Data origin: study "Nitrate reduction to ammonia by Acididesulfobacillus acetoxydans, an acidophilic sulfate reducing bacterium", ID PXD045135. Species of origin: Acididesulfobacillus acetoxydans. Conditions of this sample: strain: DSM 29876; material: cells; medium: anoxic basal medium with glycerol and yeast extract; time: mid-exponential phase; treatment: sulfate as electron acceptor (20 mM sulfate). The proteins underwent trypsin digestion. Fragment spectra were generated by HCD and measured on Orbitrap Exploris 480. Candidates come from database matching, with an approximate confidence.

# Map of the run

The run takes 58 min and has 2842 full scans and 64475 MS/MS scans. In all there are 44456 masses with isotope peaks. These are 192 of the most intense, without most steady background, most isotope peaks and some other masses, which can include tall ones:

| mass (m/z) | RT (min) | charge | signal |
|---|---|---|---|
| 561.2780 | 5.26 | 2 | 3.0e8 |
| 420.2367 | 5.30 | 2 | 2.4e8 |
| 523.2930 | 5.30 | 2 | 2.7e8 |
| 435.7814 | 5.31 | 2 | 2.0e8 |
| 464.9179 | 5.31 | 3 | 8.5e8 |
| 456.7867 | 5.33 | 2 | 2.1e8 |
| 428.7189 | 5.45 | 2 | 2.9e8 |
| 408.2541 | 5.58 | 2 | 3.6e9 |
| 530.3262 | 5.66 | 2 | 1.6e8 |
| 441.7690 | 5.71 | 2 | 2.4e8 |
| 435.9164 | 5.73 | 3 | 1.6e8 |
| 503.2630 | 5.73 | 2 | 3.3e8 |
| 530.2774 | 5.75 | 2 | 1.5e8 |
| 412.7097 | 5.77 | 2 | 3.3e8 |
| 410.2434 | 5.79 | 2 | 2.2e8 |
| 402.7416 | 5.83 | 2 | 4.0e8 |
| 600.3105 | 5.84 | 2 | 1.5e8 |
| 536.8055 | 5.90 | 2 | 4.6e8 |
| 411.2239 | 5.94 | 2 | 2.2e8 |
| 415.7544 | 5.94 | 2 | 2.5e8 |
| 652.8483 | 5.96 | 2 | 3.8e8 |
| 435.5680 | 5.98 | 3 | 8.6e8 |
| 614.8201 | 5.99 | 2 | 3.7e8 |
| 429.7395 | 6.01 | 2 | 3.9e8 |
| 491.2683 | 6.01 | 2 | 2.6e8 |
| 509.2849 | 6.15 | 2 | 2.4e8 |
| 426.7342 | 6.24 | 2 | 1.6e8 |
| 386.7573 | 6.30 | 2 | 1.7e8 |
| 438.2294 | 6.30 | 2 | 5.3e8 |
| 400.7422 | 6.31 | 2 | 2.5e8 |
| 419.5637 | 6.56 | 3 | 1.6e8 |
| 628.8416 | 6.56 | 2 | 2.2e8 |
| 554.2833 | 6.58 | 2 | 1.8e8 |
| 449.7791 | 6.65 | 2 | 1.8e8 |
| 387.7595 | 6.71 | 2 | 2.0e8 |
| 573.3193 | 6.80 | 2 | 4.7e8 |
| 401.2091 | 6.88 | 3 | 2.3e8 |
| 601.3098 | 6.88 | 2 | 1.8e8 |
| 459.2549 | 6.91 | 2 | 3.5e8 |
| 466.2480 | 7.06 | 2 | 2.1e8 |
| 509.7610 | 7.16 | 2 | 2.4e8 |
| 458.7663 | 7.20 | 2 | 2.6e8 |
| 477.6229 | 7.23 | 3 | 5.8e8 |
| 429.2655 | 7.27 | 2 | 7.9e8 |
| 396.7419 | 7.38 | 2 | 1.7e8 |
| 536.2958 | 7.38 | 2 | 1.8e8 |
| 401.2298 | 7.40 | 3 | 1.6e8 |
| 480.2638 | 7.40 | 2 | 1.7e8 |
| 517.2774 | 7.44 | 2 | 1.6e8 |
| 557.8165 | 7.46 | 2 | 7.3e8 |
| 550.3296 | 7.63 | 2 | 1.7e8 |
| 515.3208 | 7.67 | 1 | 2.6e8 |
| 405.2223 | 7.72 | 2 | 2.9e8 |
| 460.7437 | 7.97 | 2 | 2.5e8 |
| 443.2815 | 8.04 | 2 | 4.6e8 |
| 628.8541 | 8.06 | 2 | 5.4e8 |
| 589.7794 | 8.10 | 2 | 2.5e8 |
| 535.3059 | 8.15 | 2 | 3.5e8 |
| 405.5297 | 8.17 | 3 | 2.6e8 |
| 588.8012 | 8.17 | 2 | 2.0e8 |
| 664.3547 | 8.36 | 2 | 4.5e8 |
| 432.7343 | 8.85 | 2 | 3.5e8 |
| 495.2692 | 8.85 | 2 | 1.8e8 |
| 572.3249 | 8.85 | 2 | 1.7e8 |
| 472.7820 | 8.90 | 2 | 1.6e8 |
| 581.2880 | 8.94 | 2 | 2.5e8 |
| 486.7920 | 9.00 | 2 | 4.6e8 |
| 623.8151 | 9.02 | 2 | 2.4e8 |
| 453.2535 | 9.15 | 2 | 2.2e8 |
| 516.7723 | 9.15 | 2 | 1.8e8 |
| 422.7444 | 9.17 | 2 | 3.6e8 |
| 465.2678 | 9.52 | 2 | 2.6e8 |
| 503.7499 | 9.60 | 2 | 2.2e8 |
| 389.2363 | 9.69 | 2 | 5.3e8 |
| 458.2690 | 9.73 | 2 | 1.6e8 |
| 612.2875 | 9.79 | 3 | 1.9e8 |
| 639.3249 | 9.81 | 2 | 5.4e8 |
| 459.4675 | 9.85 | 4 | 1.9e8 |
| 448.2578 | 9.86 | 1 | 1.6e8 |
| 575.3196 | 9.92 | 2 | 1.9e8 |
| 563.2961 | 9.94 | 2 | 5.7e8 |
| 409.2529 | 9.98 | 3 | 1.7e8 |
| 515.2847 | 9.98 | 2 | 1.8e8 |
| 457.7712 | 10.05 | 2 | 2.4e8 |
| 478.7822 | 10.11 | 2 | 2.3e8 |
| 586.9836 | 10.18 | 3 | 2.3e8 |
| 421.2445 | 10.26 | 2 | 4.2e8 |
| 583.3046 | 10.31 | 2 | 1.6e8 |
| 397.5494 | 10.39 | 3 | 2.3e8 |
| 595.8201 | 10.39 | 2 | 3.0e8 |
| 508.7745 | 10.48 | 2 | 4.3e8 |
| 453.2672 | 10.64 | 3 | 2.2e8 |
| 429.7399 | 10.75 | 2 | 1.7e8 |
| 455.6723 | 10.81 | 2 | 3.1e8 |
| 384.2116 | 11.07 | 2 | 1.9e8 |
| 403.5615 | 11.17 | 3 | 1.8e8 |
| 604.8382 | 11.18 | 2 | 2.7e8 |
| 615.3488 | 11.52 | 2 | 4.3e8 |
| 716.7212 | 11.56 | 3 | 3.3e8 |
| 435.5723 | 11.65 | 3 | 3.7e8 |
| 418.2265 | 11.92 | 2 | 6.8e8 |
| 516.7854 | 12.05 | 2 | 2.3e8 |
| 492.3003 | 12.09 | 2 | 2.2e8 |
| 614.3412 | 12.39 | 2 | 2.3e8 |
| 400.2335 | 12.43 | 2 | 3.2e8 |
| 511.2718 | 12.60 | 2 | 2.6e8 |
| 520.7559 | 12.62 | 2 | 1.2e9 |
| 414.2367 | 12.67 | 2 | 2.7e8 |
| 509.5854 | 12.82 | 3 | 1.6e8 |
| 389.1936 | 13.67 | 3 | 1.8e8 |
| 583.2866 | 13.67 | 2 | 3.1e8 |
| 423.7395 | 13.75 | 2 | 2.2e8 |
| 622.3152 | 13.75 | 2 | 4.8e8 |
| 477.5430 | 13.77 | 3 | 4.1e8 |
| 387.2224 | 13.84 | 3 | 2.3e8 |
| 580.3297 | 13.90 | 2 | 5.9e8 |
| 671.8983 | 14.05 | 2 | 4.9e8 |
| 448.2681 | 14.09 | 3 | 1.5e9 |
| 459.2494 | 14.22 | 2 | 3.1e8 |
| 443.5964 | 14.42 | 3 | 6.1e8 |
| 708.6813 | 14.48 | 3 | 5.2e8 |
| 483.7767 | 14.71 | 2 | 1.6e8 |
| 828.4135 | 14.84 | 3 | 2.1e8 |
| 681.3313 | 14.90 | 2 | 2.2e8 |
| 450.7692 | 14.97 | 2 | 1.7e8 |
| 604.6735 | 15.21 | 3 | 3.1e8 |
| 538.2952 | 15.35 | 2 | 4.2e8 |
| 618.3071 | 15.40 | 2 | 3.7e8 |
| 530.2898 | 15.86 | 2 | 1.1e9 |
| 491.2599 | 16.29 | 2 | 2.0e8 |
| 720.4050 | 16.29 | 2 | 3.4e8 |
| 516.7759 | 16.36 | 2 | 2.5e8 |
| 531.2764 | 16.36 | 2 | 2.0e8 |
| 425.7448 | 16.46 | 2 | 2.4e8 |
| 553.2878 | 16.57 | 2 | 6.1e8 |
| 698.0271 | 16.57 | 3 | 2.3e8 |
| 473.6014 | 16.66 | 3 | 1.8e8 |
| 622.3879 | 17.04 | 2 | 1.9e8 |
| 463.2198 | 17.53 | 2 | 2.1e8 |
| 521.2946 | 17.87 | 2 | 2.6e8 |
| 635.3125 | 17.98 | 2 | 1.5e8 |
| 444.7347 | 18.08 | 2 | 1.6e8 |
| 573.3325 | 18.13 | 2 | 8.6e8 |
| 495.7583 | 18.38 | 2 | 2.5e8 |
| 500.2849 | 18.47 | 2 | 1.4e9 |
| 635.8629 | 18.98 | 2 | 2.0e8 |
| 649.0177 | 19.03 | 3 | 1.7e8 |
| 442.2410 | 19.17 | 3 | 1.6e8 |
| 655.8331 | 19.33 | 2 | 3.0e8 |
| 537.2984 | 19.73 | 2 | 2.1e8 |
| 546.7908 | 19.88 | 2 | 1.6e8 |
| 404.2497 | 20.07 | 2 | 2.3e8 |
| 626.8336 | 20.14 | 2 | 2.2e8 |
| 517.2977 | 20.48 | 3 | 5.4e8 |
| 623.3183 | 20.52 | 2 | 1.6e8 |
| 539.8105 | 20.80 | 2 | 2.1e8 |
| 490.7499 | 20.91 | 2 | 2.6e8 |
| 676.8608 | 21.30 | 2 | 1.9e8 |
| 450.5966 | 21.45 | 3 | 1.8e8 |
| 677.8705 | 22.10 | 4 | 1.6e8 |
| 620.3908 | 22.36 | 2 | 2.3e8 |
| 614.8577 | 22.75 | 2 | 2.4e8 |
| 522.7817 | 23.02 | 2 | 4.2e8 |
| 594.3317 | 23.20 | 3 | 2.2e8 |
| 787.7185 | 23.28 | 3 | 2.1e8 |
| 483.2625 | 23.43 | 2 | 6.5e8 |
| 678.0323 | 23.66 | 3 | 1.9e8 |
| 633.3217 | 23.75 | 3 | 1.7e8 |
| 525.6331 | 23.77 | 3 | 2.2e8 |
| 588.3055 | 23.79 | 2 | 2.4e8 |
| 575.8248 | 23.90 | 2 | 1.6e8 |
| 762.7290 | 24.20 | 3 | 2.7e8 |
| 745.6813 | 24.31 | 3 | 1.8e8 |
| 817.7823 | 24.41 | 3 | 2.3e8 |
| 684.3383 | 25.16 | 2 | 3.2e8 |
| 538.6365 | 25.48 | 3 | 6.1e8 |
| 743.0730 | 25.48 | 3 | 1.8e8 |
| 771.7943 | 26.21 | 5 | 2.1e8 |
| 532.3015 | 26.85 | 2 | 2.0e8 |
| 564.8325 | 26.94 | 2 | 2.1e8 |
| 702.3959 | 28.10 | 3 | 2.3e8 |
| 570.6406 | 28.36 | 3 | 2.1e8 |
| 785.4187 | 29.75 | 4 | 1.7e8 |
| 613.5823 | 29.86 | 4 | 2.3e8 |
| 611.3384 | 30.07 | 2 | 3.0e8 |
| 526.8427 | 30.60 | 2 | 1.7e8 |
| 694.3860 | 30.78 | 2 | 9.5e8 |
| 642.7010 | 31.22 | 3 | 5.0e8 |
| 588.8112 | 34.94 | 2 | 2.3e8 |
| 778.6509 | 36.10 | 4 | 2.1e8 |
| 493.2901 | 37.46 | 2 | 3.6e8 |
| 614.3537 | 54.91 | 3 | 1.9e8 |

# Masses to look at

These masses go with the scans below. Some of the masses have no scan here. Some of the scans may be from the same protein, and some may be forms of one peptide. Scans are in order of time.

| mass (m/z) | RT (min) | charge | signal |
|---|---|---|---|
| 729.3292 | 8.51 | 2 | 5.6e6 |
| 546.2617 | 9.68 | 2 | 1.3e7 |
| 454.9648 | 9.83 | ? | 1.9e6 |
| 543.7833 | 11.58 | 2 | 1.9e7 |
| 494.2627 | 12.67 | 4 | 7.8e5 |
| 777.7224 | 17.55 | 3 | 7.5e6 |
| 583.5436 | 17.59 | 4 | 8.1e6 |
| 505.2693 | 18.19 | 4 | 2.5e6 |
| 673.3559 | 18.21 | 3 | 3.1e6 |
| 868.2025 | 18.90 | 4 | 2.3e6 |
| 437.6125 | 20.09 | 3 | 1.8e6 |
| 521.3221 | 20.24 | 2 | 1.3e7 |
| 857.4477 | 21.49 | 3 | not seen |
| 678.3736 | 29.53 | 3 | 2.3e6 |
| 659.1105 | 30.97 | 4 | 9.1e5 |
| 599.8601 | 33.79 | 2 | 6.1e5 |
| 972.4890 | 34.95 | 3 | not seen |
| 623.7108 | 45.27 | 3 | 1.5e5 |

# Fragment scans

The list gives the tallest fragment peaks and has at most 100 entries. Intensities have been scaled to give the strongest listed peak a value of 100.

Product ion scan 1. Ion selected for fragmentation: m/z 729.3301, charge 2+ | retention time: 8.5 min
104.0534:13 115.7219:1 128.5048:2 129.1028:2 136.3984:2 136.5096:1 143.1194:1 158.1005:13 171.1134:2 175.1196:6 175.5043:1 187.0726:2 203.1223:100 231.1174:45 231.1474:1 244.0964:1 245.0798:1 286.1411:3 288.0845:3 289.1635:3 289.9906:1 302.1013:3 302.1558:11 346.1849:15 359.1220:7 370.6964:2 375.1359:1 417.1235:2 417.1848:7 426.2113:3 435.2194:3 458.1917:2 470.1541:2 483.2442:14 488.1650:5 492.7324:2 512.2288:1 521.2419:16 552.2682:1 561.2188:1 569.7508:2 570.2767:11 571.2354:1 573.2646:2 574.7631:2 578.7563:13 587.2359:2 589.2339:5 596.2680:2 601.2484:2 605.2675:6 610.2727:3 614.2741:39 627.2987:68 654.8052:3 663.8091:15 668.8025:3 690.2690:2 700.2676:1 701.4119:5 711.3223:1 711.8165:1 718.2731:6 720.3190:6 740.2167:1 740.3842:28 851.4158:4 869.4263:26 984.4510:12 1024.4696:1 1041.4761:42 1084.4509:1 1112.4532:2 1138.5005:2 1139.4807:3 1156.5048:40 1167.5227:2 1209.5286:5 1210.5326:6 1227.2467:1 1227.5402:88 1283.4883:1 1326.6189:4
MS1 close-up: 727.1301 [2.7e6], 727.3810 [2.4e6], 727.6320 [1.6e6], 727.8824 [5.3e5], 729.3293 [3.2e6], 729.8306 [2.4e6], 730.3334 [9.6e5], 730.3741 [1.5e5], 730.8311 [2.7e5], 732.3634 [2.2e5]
What each peak is: 104.0534 (M immonium) | 143.1194 (int. VA-CO) | 171.1134 (int. VA) | 175.1196 (y1) | 187.0726 (int. AD) | 203.1223 (a2) | 231.1174 (b2) | 244.0964 (int. ADG) | 245.0798 (int. DE) | 286.1411 (int. VAD) | 288.0845 (int. DGD) | 289.1635 (y2) | 302.1013 (int. GDE) | 302.1558 (b3) | 346.1849 (y3) | 359.1220 (int. ADGD) | 370.6964 (y7(2+)) | 417.1848 (b4) | 426.2113 (y8-H2O(2+)) | 435.2194 (y8(2+)) | 483.2442 (y4) | 492.7324 (y9(2+)) | 521.2419 (y10(2+)) | 552.2682 (y5-H2O) | 569.7508 (y11-H2O(2+)) | 570.2767 (y5) | 578.7563 (y11(2+)) | 589.2339 (b6) | 605.2675 (y12-H2O(2+)) | 610.2727 (y6-NH3) | 614.2741 (y12(2+)) | 627.2987 (y6) | 654.8052 (y13-H2O(2+)) | 663.8091 (y13(2+)) | 700.2676 (b7-H2O) | 718.2731 (b7) | 720.3190 (prec-H2O(2+)) | 740.3842 (y7) | 851.4158 (y8-H2O) | 869.4263 (y8) | 984.4510 (y9) | 1041.4761 (y10) | 1138.5005 (y11-H2O) | 1139.4807 (y11-NH3) | 1156.5048 (y11) | 1209.5286 (y12-H2O) | 1210.5326 (y12-H2O M+1) | 1227.5402 (y12) | 1326.6189 (y13)
Top hit: MVADGDEIGSHGNR (0.99)
From: Glycoside hydrolase/deacetylase, beta/alpha-barrel (DEACI_1891, A0A8S0XWS8)

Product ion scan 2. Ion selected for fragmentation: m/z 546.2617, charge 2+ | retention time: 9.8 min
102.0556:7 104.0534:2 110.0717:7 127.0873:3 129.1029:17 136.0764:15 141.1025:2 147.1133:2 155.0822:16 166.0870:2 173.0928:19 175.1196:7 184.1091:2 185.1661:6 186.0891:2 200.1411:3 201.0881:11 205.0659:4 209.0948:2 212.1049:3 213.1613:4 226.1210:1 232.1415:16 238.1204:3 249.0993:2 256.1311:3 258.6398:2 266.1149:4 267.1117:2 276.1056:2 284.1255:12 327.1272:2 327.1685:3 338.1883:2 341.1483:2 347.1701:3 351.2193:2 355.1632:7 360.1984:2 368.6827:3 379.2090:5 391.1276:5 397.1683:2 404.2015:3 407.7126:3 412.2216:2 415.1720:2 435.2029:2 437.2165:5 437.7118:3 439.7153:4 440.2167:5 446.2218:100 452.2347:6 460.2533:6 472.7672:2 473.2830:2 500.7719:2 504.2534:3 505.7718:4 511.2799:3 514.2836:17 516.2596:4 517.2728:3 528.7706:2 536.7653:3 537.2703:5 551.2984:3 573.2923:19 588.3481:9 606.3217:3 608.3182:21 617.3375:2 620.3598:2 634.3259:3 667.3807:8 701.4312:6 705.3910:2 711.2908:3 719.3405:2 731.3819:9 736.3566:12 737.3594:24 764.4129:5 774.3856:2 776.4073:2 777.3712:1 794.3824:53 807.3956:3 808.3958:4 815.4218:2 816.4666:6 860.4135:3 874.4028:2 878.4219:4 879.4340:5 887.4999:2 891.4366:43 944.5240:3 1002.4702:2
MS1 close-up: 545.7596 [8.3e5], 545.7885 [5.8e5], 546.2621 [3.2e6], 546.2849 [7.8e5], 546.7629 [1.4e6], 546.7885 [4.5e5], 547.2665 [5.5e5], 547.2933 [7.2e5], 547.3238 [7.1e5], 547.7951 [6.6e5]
What each peak is: 102.0556 (E immonium) | 127.0873 (int. PG-CO) | 136.0764 (Y immonium) | 155.0822 (int. PG) | 173.0928 (a2) | 175.1196 (y1) | 201.0881 (b2) | 266.1149 (int. EPG-H2O) | 284.1255 (int. EPG) | 327.1685 (a4) | 341.1483 (int. PGEG) | 355.1632 (b4) | 435.2029 (y3-NH3) | 437.2165 (y8-H2O(2+)) | 437.7118 (y8-NH3(2+)) | 440.2167 (int. PGEGV) | 446.2218 (y8(2+)) | 551.2984 (y4) | 608.3182 (y5) | 737.3594 (y6) | 794.3824 (y7) | 874.4028 (y8-NH3) | 891.4366 (y8) | 1002.4702 (y9-H2O)
Top hit: AEPGEGVNYR (0.99)
From: Phosphoribosylformylglycinamidine cyclo-ligase (purM, A0A8S0WXI0)

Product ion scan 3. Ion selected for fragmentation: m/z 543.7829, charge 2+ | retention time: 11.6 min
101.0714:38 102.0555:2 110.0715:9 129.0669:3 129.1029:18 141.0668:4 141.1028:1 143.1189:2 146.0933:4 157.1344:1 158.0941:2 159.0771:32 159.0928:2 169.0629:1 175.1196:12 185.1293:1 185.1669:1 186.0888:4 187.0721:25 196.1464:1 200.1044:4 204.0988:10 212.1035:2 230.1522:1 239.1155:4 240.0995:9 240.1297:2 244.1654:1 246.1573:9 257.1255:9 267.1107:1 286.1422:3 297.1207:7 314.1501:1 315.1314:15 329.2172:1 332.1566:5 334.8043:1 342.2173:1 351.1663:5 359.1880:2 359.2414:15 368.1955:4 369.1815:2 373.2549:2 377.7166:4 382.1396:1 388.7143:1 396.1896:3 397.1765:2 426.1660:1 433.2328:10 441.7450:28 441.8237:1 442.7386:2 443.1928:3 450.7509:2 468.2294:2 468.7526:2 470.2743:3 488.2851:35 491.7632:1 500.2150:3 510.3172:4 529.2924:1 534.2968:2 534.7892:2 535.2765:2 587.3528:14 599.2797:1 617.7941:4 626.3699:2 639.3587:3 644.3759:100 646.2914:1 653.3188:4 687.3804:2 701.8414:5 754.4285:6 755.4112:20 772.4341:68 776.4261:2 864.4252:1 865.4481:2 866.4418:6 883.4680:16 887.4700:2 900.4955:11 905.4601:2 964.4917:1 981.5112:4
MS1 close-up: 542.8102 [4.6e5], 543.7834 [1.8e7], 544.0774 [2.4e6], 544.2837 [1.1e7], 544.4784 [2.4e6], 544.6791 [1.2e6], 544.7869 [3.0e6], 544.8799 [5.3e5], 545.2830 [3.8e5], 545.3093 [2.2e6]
What each peak is: 101.0714 (Q immonium) | 102.0555 (E immonium) | 157.1344 (int. LA-CO) | 158.0941 (y1-NH3) | 159.0771 (a2) | 169.0629 (b2-H2O) | 175.1196 (y1) | 185.1293 (int. LA) | 186.0888 (int. QG) | 187.0721 (b2) | 200.1044 (int. AQ) | 246.1573 (y2) | 257.1255 (int. QQ) | 286.1422 (int. GVE) | 297.1207 (b3-H2O) | 314.1501 (int. QQG) | 315.1314 (b3) | 342.2173 (y3-NH3) | 359.2414 (y3) | 377.7166 (y7-H2O(2+)) | 426.1660 (b4-NH3) | 441.7450 (y8-H2O(2+)) | 443.1928 (b4) | 450.7509 (y8(2+)) | 470.2743 (y4-H2O) | 488.2851 (y4) | 500.2150 (b5) | 587.3528 (y5) | 599.2797 (b6) | 626.3699 (y6-H2O) | 644.3759 (y6) | 754.4285 (y7-H2O) | 755.4112 (y7-NH3) | 772.4341 (y7) | 883.4680 (y8-NH3) | 900.4955 (y8)
Top hit: DAQQGVELAR (0.99)
From: Cobalamin (Vitamin B12)-binding domain protein (DEACI_1424, A0A8S0WX69)
Looks chimeric with: TKVLKDHEPEHPAAEEEHEHVVR (5+, m/z 544.08): 230.1522 (b2) | 329.2172 (b3) | 373.2549 (y3) | 510.3172 (y4) | 639.3587 (y5) | 905.4601 (y7)

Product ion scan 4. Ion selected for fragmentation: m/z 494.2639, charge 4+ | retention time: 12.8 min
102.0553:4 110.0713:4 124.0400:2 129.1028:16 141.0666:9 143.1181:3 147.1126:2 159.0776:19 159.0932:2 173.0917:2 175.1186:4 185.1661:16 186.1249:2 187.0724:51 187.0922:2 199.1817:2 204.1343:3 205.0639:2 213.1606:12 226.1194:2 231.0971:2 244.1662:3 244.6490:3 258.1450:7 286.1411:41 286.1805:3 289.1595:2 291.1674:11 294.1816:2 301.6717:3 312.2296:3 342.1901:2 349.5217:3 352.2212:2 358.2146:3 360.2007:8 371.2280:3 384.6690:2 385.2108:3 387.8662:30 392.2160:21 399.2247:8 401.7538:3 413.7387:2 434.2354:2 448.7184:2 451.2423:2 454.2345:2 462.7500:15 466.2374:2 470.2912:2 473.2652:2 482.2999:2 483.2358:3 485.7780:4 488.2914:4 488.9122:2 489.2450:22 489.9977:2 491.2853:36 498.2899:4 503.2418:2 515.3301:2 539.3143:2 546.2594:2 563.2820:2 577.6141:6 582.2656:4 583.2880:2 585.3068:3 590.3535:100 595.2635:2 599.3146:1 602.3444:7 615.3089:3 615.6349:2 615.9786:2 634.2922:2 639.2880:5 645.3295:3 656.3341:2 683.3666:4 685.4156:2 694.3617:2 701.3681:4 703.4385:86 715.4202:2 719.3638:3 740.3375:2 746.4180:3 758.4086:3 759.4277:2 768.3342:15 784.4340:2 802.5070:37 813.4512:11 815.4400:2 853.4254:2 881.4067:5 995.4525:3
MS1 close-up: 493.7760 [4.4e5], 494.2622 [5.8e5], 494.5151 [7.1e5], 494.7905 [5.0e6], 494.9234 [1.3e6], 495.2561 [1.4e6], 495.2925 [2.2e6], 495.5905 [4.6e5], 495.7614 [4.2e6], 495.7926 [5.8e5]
What each peak is: no ion series assigned
Top hit: unknown
A peptide near this m/z would explain some peaks: GEVIVVTSGK (2+, m/z 494.79): 147.1126 (y1) | 187.0724 (b2) | 204.1343 (y2) | 286.1411 (b3) | 291.1674 (y3) | 392.2160 (y4) | 399.2247 (b4) | 491.2853 (y5) | 498.2899 (b5) | 590.3535 (y6) | 703.4385 (y7) | 802.5070 (y8)

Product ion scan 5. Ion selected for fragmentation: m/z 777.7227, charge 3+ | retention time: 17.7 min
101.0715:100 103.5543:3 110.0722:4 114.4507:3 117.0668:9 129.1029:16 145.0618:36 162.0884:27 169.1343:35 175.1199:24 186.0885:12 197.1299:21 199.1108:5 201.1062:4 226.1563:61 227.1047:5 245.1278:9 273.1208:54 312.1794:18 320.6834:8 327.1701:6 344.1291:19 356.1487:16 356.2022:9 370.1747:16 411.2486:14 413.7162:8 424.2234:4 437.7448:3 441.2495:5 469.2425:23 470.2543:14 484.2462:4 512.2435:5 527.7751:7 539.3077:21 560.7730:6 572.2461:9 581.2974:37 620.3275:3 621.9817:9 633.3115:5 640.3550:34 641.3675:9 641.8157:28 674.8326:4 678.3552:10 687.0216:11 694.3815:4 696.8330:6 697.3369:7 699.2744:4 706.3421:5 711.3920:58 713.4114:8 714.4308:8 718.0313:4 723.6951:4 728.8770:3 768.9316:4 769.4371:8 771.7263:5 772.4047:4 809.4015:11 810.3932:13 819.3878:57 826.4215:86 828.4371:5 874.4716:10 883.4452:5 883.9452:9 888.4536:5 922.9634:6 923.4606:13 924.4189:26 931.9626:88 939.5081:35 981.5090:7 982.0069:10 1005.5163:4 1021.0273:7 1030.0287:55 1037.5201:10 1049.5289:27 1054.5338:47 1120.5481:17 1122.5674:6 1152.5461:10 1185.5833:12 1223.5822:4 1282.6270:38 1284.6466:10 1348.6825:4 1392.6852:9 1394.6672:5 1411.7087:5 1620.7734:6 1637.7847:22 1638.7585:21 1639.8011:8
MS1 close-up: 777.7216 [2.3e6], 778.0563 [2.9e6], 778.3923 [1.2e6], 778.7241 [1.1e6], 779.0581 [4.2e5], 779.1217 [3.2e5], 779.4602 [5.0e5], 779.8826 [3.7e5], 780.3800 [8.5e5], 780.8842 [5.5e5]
What each peak is: 101.0715 (Q immonium) | 110.0722 (H immonium) | 117.0668 (a2) | 145.0618 (b2) | 169.1343 (int. PV-CO) | 175.1199 (y1) | 186.0885 (int. GQ) | 197.1299 (int. PV) | 199.1108 (int. PE-CO) | 226.1563 (int. PK) | 227.1047 (int. PE) | 245.1278 (a3) | 273.1208 (b3) | 312.1794 (y2) | 320.6834 (y5(2+)) | 344.1291 (int. PMD) | 356.1487 (int. PEE) | 356.2022 (y6(2+)) | 370.1747 (b4) | 411.2486 (y3) | 413.7162 (y7(2+)) | 441.2495 (a5) | 469.2425 (b5) | 470.2543 (y8(2+)) | 484.2462 (int. KPEE) | 527.7751 (y9(2+)) | 539.3077 (y4) | 572.2461 (int. PMDLD) | 581.2974 (int. PKPEE) | 633.3115 (y11-NH3(2+)) | 640.3550 (y5) | 641.8157 (y11(2+)) | 687.0216 (y18(3+)) | 694.3815 (b7) | 696.8330 (b13(2+)) | 697.3369 (y12-H2O(2+)) | 699.2744 (int. PEEPMD) | 706.3421 (y12(2+)) | 711.3920 (y6) | 771.7263 (prec-H2O(3+)) | 809.4015 (y7-NH3) | 810.3932 (y14-H2O(2+)) | 819.3878 (y14(2+)) | 826.4215 (y7) | 883.4452 (y15(2+)) | 883.9452 (y15(2+) M+1) | 922.9634 (y16-H2O(2+)) | 923.4606 (y16-NH3(2+)) | 931.9626 (y16(2+)) | 939.5081 (y8) | 981.5090 (y17(2+)) | 982.0069 (y17(2+) M+1) | 1021.0273 (y18-H2O(2+)) | 1030.0287 (y18(2+)) | 1037.5201 (y9-NH3) | 1049.5289 (b10) | 1054.5338 (y9) | 1122.5674 (y20(2+)) | 1185.5833 (y10) | 1282.6270 (y11) | 1394.6672 (y12-NH3) | 1620.7734 (b15) | 1637.7847 (y14)
Top hit: SGQPVPKPEEPMDLDATQVHR (0.99)
From: non-specific serine/threonine protein kinase (DEACI_0839, A0A8S0WHJ5)

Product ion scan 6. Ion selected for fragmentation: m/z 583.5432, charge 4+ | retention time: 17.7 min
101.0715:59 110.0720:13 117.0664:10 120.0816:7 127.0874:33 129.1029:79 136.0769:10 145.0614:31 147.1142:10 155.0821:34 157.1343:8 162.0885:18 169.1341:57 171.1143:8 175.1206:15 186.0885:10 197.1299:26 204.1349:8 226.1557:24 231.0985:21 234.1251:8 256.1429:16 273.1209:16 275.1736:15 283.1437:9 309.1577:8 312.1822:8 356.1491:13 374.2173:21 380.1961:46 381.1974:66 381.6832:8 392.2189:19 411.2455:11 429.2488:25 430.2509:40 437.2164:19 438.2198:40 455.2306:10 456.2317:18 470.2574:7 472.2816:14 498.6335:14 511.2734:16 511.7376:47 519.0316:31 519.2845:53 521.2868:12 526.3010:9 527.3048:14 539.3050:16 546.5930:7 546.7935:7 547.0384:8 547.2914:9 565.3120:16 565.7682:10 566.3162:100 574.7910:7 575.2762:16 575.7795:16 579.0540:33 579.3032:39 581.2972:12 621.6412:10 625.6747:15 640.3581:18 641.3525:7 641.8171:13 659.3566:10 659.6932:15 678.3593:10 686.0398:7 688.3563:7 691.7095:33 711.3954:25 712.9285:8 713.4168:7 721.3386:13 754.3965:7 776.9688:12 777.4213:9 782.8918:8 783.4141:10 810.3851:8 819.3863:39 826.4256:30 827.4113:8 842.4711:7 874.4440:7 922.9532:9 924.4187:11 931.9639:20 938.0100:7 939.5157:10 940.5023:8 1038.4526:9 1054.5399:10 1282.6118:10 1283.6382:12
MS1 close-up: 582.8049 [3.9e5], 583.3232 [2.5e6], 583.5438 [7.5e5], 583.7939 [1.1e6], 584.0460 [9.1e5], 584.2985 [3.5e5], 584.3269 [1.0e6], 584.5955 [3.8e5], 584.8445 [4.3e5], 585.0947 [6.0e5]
Same neutral mass as scan 5, in a different charge state and at about the same time. Shared peaks include that scan's y7, y8, y8(2+), y9, y11, y11(2+), y14(2+) and y16(2+).
What each peak is: 101.0715 (Q immonium) | 110.0720 (H immonium) | 117.0664 (a2) | 145.0614 (b2) | 175.1206 (y1) | 273.1209 (b3) | 312.1822 (y2) | 411.2455 (y3) | 470.2574 (y8(2+)) | 539.3050 (y4) | 546.5930 (y14(3+)) | 621.6412 (y16(3+)) | 640.3581 (y5) | 641.8171 (y11(2+)) | 711.3954 (y6) | 810.3851 (y14-H2O(2+)) | 819.3863 (y14(2+)) | 826.4256 (y7) | 874.4440 (y15-H2O(2+)) | 922.9532 (y16-H2O(2+)) | 931.9639 (y16(2+)) | 939.5157 (y8) | 1054.5399 (y9) | 1282.6118 (y11)
Top hit: SGQPVPKPEEPMDLDATQVHR (0.99)
From: non-specific serine/threonine protein kinase (DEACI_0839, A0A8S0WHJ5)

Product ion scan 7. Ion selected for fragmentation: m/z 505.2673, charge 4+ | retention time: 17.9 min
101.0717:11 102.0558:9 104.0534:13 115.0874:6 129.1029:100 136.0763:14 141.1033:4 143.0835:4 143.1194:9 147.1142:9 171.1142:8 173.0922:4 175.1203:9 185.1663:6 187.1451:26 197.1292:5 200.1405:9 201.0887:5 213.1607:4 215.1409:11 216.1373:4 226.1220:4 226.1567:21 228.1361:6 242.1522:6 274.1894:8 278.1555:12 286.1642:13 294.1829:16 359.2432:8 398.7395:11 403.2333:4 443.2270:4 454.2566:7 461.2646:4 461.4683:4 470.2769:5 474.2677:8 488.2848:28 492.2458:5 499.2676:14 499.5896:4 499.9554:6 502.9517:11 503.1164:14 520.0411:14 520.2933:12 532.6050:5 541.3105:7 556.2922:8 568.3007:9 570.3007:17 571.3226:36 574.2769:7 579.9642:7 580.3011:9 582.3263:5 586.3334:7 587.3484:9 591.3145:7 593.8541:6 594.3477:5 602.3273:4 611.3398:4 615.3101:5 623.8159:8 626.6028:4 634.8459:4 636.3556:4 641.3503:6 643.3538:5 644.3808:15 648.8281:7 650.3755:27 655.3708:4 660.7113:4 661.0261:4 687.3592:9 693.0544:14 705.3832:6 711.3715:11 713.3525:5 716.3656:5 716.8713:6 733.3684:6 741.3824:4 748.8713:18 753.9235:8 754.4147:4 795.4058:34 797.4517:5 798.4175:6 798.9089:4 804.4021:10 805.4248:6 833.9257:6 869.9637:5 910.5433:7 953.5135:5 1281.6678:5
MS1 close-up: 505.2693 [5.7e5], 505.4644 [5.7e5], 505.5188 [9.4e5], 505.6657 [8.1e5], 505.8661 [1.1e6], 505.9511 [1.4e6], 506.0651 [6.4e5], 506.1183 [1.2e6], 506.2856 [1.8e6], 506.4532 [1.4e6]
Against scan 3, the neutral mass is about 931.49 Da heavier. Recurring here: scan 3's y1, y3, y4, y5 and y6.
What each peak is: 101.0717 (Q immonium) | 102.0558 (E immonium) | 136.0763 (Y immonium) | 175.1203 (y1) | 294.1829 (y5(2+)) | 359.2432 (y3) | 470.2769 (y4-H2O) | 488.2848 (y4) | 499.2676 (b5) | 570.3007 (b6) | 587.3484 (y5) | 615.3101 (b18(3+)) | 623.8159 (b12(2+)) | 634.8459 (y12-NH3(2+)) | 643.3538 (y12(2+)) | 644.3808 (y6) | 716.3656 (b14(2+)) | 716.8713 (b14(2+) M+1) | 733.3684 (b7) | 754.4147 (y7-H2O) | 804.4021 (b8) | 953.5135 (y9-H2O)
Top hit: RVGADAYAKDAQQGVELAR (0.99)
From: Cobalamin (Vitamin B12)-binding domain protein (DEACI_1424, A0A8S0WX69)

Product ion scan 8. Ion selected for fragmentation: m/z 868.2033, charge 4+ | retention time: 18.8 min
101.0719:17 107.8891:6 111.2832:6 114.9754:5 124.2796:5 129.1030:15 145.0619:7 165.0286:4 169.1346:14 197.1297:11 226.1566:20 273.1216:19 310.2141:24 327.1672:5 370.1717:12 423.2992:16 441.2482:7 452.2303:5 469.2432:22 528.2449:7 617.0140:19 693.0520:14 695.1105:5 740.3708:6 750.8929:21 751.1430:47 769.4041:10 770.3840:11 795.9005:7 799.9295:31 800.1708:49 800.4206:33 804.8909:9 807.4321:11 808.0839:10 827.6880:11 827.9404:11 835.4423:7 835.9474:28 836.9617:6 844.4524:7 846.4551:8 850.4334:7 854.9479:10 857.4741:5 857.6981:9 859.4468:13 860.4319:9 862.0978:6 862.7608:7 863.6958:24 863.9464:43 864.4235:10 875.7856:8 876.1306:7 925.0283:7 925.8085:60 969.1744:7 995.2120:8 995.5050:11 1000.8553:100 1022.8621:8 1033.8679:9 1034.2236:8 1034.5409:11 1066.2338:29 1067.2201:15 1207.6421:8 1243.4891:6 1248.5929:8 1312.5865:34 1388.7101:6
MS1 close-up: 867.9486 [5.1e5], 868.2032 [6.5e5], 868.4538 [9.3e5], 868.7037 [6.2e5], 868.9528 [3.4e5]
What each peak is: 101.0719 (Q immonium) | 145.0619 (b2) | 273.1216 (b3) | 370.1717 (b4) | 441.2482 (a5) | 452.2303 (b9-NH3(2+)) | 469.2432 (b5) | 617.0140 (y17(3+)) | 693.0520 (y19(3+)) | 799.9295 (y29(4+)) | 807.4321 (y22(3+)) | 844.4524 (y8) | 850.4334 (y23(3+)) | 863.6958 (prec-NH3(4+)) | 863.9464 (prec-NH3(4+) M+1) | 875.7856 (b24(3+)) | 925.0283 (y17(2+)) | 925.8085 (y25(3+)) | 1000.8553 (y27(3+)) | 1033.8679 (y28(3+)) | 1066.2338 (y29(3+))
Top hit: SGQPVPKPEEPMDLDATQVHRGVRPLTETAGR via the M+1 peak (0.70) / something unlisted (0.30)
From: non-specific serine/threonine protein kinase (DEACI_0839, A0A8S0WHJ5), if the peptide is right

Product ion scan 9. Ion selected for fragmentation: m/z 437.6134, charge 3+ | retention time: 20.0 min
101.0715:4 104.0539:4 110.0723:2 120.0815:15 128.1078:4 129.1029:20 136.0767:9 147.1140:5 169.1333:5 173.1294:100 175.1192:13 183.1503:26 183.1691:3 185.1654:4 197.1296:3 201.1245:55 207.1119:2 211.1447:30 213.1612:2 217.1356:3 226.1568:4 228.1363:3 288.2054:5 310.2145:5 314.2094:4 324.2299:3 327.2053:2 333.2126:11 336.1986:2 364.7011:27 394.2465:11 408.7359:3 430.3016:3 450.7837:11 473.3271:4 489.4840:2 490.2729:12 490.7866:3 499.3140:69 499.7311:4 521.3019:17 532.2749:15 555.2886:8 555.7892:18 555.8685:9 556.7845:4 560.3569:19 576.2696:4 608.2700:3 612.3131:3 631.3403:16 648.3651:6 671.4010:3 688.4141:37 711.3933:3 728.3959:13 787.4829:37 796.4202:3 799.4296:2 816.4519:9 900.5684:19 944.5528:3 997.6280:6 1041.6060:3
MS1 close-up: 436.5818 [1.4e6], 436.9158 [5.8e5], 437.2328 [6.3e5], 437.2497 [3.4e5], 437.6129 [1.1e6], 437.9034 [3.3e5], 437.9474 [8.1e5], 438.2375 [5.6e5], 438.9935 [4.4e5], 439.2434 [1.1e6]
What each peak is: 101.0715 (Q immonium) | 173.1294 (a2) | 175.1192 (y1) | 183.1503 (int. LP-CO) | 185.1654 (int. VL-CO) | 201.1245 (b2) | 211.1447 (int. LP) | 213.1612 (int. VL) | 228.1363 (int. VQ) | 288.2054 (y2) | 310.2145 (int. VLP) | 314.2094 (b3) | 324.2299 (int. LPL) | 333.2126 (y9(3+)) | 336.1986 (y6-NH3(2+)) | 394.2465 (y7(2+)) | 450.7837 (y8(2+)) | 473.3271 (y4) | 499.3140 (y9(2+)) | 560.3569 (y5) | 688.4141 (y6) | 787.4829 (y7) | 900.5684 (y8) | 997.6280 (y9)
Top hit: TVLPLVQSGKIR (0.99)
From: Phosphoribosylformylglycinamidine cyclo-ligase (purM, A0A8S0WXI0)
Looks chimeric with: IGVPKGDVDLAVK (3+, m/z 437.60): 147.1140 (y1) | 430.3016 (y4) | 816.4519 (y8) | 944.5528 (y9) | 1041.6060 (y10)

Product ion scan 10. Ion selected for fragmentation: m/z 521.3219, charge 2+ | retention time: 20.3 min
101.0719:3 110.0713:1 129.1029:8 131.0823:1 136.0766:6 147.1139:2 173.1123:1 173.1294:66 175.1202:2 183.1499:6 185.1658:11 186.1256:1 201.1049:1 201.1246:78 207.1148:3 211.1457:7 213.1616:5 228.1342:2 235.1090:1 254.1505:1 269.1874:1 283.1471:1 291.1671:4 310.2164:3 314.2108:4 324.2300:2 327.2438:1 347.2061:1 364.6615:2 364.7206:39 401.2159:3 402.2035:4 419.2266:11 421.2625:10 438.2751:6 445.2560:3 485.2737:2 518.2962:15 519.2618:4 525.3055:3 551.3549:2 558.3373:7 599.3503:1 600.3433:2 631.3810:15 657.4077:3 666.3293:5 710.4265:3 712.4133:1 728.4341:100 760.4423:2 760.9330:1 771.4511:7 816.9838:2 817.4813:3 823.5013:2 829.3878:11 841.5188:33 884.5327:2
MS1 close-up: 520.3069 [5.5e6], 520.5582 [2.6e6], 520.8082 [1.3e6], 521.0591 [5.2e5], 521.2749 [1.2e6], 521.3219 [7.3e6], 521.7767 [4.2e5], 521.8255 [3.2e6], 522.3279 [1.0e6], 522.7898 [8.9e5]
Against scan 9, this peptide measures about 269.19 Da lighter. Recurring here: scan 9's b2 and b3. Moved by the same mass: scan 9's y5 to 291.1671 (y3 here), y6 to 419.2266 (y4 here), y7 to 518.2962 (y5 here), y8 to 631.3810 (y6 here), y9 to 728.4341 (y7 here).
What each peak is: 101.0719 (Q immonium) | 129.1029 (y1-H2O) | 147.1139 (y1) | 173.1294 (a2) | 183.1499 (int. LP-CO) | 185.1658 (int. VL-CO) | 186.1256 (y2-H2O) | 201.1246 (b2) | 211.1457 (int. LP) | 213.1616 (int. VL) | 228.1342 (int. VQ) | 291.1671 (y3) | 310.2164 (int. VLP) | 314.2108 (b3) | 324.2300 (int. LPL) | 364.7206 (y7(2+)) | 401.2159 (y4-H2O) | 402.2035 (y4-NH3) | 419.2266 (y4) | 421.2625 (y8(2+)) | 438.2751 (int. PLVQ) | 518.2962 (y5) | 525.3055 (int. PLVQS) | 631.3810 (y6) | 710.4265 (y7-H2O) | 728.4341 (y7) | 823.5013 (y8-H2O) | 841.5188 (y8)
Top hit: TVLPLVQSGK (0.99)
From: Phosphoribosylformylglycinamidine cyclo-ligase (purM, A0A8S0WXI0)
Looks chimeric with: GTLNVLQAAR (2+, m/z 521.81): 175.1202 (y1) | 445.2560 (y4) | 485.2737 (b5) | 558.3373 (y5) | 657.4077 (y6) | 771.4511 (y7) | 884.5327 (y8)

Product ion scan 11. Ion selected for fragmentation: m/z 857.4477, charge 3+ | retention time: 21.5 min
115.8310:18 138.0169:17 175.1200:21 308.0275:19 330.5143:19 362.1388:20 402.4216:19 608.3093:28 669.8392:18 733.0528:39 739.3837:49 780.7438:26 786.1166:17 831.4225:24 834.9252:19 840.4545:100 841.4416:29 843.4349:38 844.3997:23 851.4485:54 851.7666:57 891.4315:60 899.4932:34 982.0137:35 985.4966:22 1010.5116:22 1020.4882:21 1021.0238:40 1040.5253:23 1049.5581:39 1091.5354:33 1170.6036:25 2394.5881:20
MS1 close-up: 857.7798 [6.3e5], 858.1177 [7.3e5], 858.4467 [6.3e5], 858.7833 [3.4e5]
Relative to scan 2, the neutral mass is about 1478.81 Da heavier. Shared peaks include that scan's y1, y5 and y8.
What each peak is: 175.1200 (y1) | 608.3093 (y5) | 733.0528 (y21(3+)) | 840.4545 (b16(2+)) | 844.3997 (b8) | 851.4485 (prec-H2O(3+)) | 851.7666 (prec-NH3(3+)) | 891.4315 (y8) | 899.4932 (y17(2+)) | 982.0137 (b19(2+)) | 1010.5116 (b20(2+)) | 1020.4882 (y9) | 1021.0238 (y20(2+)) | 1040.5253 (b10) | 1091.5354 (y10)
Top hit: MLERGGEAPVILGRAEPGEGVNYR (0.90)
From: Phosphoribosylformylglycinamidine cyclo-ligase (purM, A0A8S0WXI0)

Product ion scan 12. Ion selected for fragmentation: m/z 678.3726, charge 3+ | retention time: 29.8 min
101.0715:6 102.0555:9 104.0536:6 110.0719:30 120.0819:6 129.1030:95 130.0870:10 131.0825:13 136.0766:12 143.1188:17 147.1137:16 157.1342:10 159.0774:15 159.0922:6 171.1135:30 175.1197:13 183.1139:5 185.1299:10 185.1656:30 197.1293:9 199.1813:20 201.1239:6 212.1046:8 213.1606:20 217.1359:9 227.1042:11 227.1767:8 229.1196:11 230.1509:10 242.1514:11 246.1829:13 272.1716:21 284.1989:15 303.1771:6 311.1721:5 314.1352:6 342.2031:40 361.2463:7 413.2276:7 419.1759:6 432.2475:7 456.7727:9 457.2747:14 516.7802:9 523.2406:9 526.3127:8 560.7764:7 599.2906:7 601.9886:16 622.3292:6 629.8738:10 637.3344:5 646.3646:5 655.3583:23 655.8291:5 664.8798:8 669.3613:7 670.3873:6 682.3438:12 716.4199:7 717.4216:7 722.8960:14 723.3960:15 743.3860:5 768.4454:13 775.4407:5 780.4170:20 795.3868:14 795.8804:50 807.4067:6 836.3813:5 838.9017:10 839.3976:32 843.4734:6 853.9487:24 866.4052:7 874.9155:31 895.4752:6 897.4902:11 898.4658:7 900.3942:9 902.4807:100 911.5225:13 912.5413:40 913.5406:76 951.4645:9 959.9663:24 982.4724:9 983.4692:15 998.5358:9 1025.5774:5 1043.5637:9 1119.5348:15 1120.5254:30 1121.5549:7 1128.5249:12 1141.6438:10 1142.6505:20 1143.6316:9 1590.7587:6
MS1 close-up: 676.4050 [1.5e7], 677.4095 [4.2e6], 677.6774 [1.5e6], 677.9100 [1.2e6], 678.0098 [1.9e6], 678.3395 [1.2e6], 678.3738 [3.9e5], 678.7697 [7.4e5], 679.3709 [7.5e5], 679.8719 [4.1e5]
What each peak is: 101.0715 (Q immonium) | 102.0555 (E immonium) | 120.0819 (F immonium) | 175.1197 (y1) | 230.1509 (b2) | 303.1771 (y2) | 601.9886 (y15(3+)) | 622.3292 (b11-H2O(2+)) | 629.8738 (y10(2+)) | 722.8960 (y12(2+)) | 723.3960 (b13(2+)) | 780.4170 (y13(2+)) | 853.9487 (y14(2+)) | 902.4807 (y15(2+))
Top hit: TKPFDADFLLLSPREQR (0.99)
From: Addiction module toxin, Txe/YoeB (DEACI_2882, A0A8S0W966)
Looks chimeric with: IGLASPEMIHNWSYGEVK (3+, m/z 677.68): 147.1137 (y1) | 171.1135 (b2) | 246.1829 (y2) | 284.1989 (b3) | 432.2475 (y4) | 682.3438 (y6) | 982.4724 (y8)

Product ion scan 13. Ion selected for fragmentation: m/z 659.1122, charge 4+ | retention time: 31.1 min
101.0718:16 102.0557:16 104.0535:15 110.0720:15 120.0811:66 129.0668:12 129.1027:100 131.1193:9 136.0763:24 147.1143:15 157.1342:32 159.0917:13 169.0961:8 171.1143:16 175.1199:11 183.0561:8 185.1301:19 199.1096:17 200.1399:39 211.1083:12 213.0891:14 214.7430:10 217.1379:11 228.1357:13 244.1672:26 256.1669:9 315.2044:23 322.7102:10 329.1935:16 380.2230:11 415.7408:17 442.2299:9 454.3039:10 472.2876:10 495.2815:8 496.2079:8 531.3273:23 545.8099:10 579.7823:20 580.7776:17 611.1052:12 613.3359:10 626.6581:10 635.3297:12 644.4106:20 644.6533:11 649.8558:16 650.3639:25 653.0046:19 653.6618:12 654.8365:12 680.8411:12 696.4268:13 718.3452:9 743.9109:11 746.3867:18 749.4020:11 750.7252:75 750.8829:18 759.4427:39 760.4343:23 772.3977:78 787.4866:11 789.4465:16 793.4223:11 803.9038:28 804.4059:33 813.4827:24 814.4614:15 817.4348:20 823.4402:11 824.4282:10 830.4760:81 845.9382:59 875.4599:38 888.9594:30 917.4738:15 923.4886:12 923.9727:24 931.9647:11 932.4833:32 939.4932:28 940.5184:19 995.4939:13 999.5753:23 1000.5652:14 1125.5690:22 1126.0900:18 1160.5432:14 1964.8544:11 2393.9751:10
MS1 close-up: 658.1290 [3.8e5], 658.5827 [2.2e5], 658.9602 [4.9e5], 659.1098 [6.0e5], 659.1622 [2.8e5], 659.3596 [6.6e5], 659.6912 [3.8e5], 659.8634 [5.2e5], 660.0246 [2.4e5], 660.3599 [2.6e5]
What each peak is: 101.0718 (Q immonium) | 102.0557 (E immonium) | 120.0811 (F immonium) | 136.0763 (Y immonium) | 157.1342 (a2) | 175.1199 (y1) | 185.1301 (b2) | 256.1669 (b3) | 322.7102 (y5(2+)) | 380.2230 (y6(2+)) | 415.7408 (y7(2+)) | 472.2876 (y8(2+)) | 531.3273 (y4) | 545.8099 (y9(2+)) | 644.4106 (y5) | 750.7252 (y20(3+)) | 759.4427 (y6) | 772.3977 (b15(2+)) | 793.4223 (y21(3+)) | 830.4760 (y7) | 845.9382 (b16(2+)) | 995.4939 (b19(2+)) | 1125.5690 (y20(2+))
Top hit: AIAKPAEQRYATAGDFLADLEKVR (0.90)
From: non-specific serine/threonine protein kinase (DEACI_0839, A0A8S0WHJ5)

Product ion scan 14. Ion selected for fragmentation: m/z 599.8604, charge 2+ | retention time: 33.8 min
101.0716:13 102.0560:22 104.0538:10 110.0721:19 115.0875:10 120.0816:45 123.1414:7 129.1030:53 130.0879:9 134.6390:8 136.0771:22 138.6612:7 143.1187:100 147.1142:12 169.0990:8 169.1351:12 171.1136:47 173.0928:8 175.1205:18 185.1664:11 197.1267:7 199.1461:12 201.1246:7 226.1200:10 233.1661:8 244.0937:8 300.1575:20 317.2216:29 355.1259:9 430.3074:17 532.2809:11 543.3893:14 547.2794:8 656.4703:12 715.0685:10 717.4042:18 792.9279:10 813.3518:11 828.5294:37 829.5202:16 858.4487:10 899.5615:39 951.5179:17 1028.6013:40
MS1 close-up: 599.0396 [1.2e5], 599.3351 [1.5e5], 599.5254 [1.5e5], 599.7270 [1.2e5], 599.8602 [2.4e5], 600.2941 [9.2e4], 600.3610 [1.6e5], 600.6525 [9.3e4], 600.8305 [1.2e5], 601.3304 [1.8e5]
What each peak is: 102.0560 (E immonium) | 129.1030 (y1-H2O) | 130.0879 (y1-NH3) | 143.1187 (a2) | 147.1142 (y1) | 171.1136 (b2) | 244.0937 (int. AGD) | 300.1575 (b3) | 317.2216 (y3) | 430.3074 (y4) | 543.3893 (y5) | 656.4703 (y6) | 828.5294 (y8) | 899.5615 (y9) | 1028.6013 (y10)
Top hit: GIEAGDLLIGLK (0.99)
From: Phosphoribosylformylglycinamidine cyclo-ligase (purM, A0A8S0WXI0)

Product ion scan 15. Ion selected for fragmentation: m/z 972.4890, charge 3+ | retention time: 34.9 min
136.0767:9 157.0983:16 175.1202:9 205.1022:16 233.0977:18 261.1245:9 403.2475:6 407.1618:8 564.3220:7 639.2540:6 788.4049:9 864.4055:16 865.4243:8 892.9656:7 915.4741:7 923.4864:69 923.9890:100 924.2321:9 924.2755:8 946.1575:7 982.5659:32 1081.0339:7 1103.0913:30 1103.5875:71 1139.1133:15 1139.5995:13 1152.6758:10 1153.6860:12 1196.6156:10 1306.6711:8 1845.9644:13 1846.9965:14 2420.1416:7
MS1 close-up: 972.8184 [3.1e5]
What each peak is: no ion series assigned
Top hit: no reliable match

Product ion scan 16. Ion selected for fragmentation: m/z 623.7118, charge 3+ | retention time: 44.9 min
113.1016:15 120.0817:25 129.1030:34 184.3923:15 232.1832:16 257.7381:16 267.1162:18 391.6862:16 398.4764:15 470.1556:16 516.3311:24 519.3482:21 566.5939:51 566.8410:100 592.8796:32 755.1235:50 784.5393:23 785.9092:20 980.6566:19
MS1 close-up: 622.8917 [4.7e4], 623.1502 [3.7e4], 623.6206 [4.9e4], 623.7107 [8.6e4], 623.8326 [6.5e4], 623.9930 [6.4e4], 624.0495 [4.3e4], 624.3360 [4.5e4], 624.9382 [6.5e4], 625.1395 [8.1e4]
What each peak is: no ion series assigned
Top hit: unknown

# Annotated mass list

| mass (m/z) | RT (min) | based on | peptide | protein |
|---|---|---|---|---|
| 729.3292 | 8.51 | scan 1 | MVADGDEIGSHGNR | Glycoside hydrolase/deacetylase, beta/alpha-barrel (A0A8S0XWS8) |
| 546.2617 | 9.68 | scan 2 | AEPGEGVNYR | purM |
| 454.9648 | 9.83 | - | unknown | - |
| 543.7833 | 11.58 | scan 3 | DAQQGVELAR | Cobalamin (Vitamin B12)-binding domain protein (A0A8S0WX69) |
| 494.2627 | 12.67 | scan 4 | unknown | - |
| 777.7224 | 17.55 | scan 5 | SGQPVPKPEEPMDLDATQVHR | non-specific serine/threonine protein kinase (A0A8S0WHJ5) |
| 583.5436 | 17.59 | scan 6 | SGQPVPKPEEPMDLDATQVHR | non-specific serine/threonine protein kinase (A0A8S0WHJ5) |
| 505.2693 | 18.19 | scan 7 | RVGADAYAKDAQQGVELAR | Cobalamin (Vitamin B12)-binding domain protein (A0A8S0WX69) |
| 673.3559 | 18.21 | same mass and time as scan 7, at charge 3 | RVGADAYAKDAQQGVELAR | Cobalamin (Vitamin B12)-binding domain protein (A0A8S0WX69) |
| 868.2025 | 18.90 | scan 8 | SGQPVPKPEEPMDLDATQVHRGVRPLTETAGR via the M+1 peak (uncertain) | non-specific serine/threonine protein kinase (A0A8S0WHJ5), if the peptide is right |
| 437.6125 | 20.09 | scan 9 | TVLPLVQSGKIR | purM |
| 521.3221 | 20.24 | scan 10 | TVLPLVQSGK | purM |
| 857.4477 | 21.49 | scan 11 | MLERGGEAPVILGRAEPGEGVNYR | purM |
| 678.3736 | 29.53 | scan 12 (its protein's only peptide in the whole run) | TKPFDADFLLLSPREQR | Addiction module toxin, Txe/YoeB (A0A8S0W966) (rests on one peptide) |
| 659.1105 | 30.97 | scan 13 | AIAKPAEQRYATAGDFLADLEKVR | non-specific serine/threonine protein kinase (A0A8S0WHJ5) |
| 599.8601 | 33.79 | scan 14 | GIEAGDLLIGLK | purM |
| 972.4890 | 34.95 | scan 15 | unknown | - |
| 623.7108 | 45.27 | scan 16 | unknown | - |

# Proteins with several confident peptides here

- Scans 2, 9, 10, 11 and 14: 5 peptides of Phosphoribosylformylglycinamidine cyclo-ligase (purM, A0A8S0WXI0). These scans cover residues 171-182, 228-239 and 315-338 of its 338 residues.
- Scans 3 and 7: 2 peptides of Cobalamin (Vitamin B12)-binding domain protein (DEACI_1424, A0A8S0WX69). These scans cover residues 187-205 of its 211 residues.
- Scans 5, 6 and 13: 2 peptides of non-specific serine/threonine protein kinase (DEACI_0839, A0A8S0WHJ5). These scans cover residues 246-290 of its 565 residues. Scan 8 may belong here too.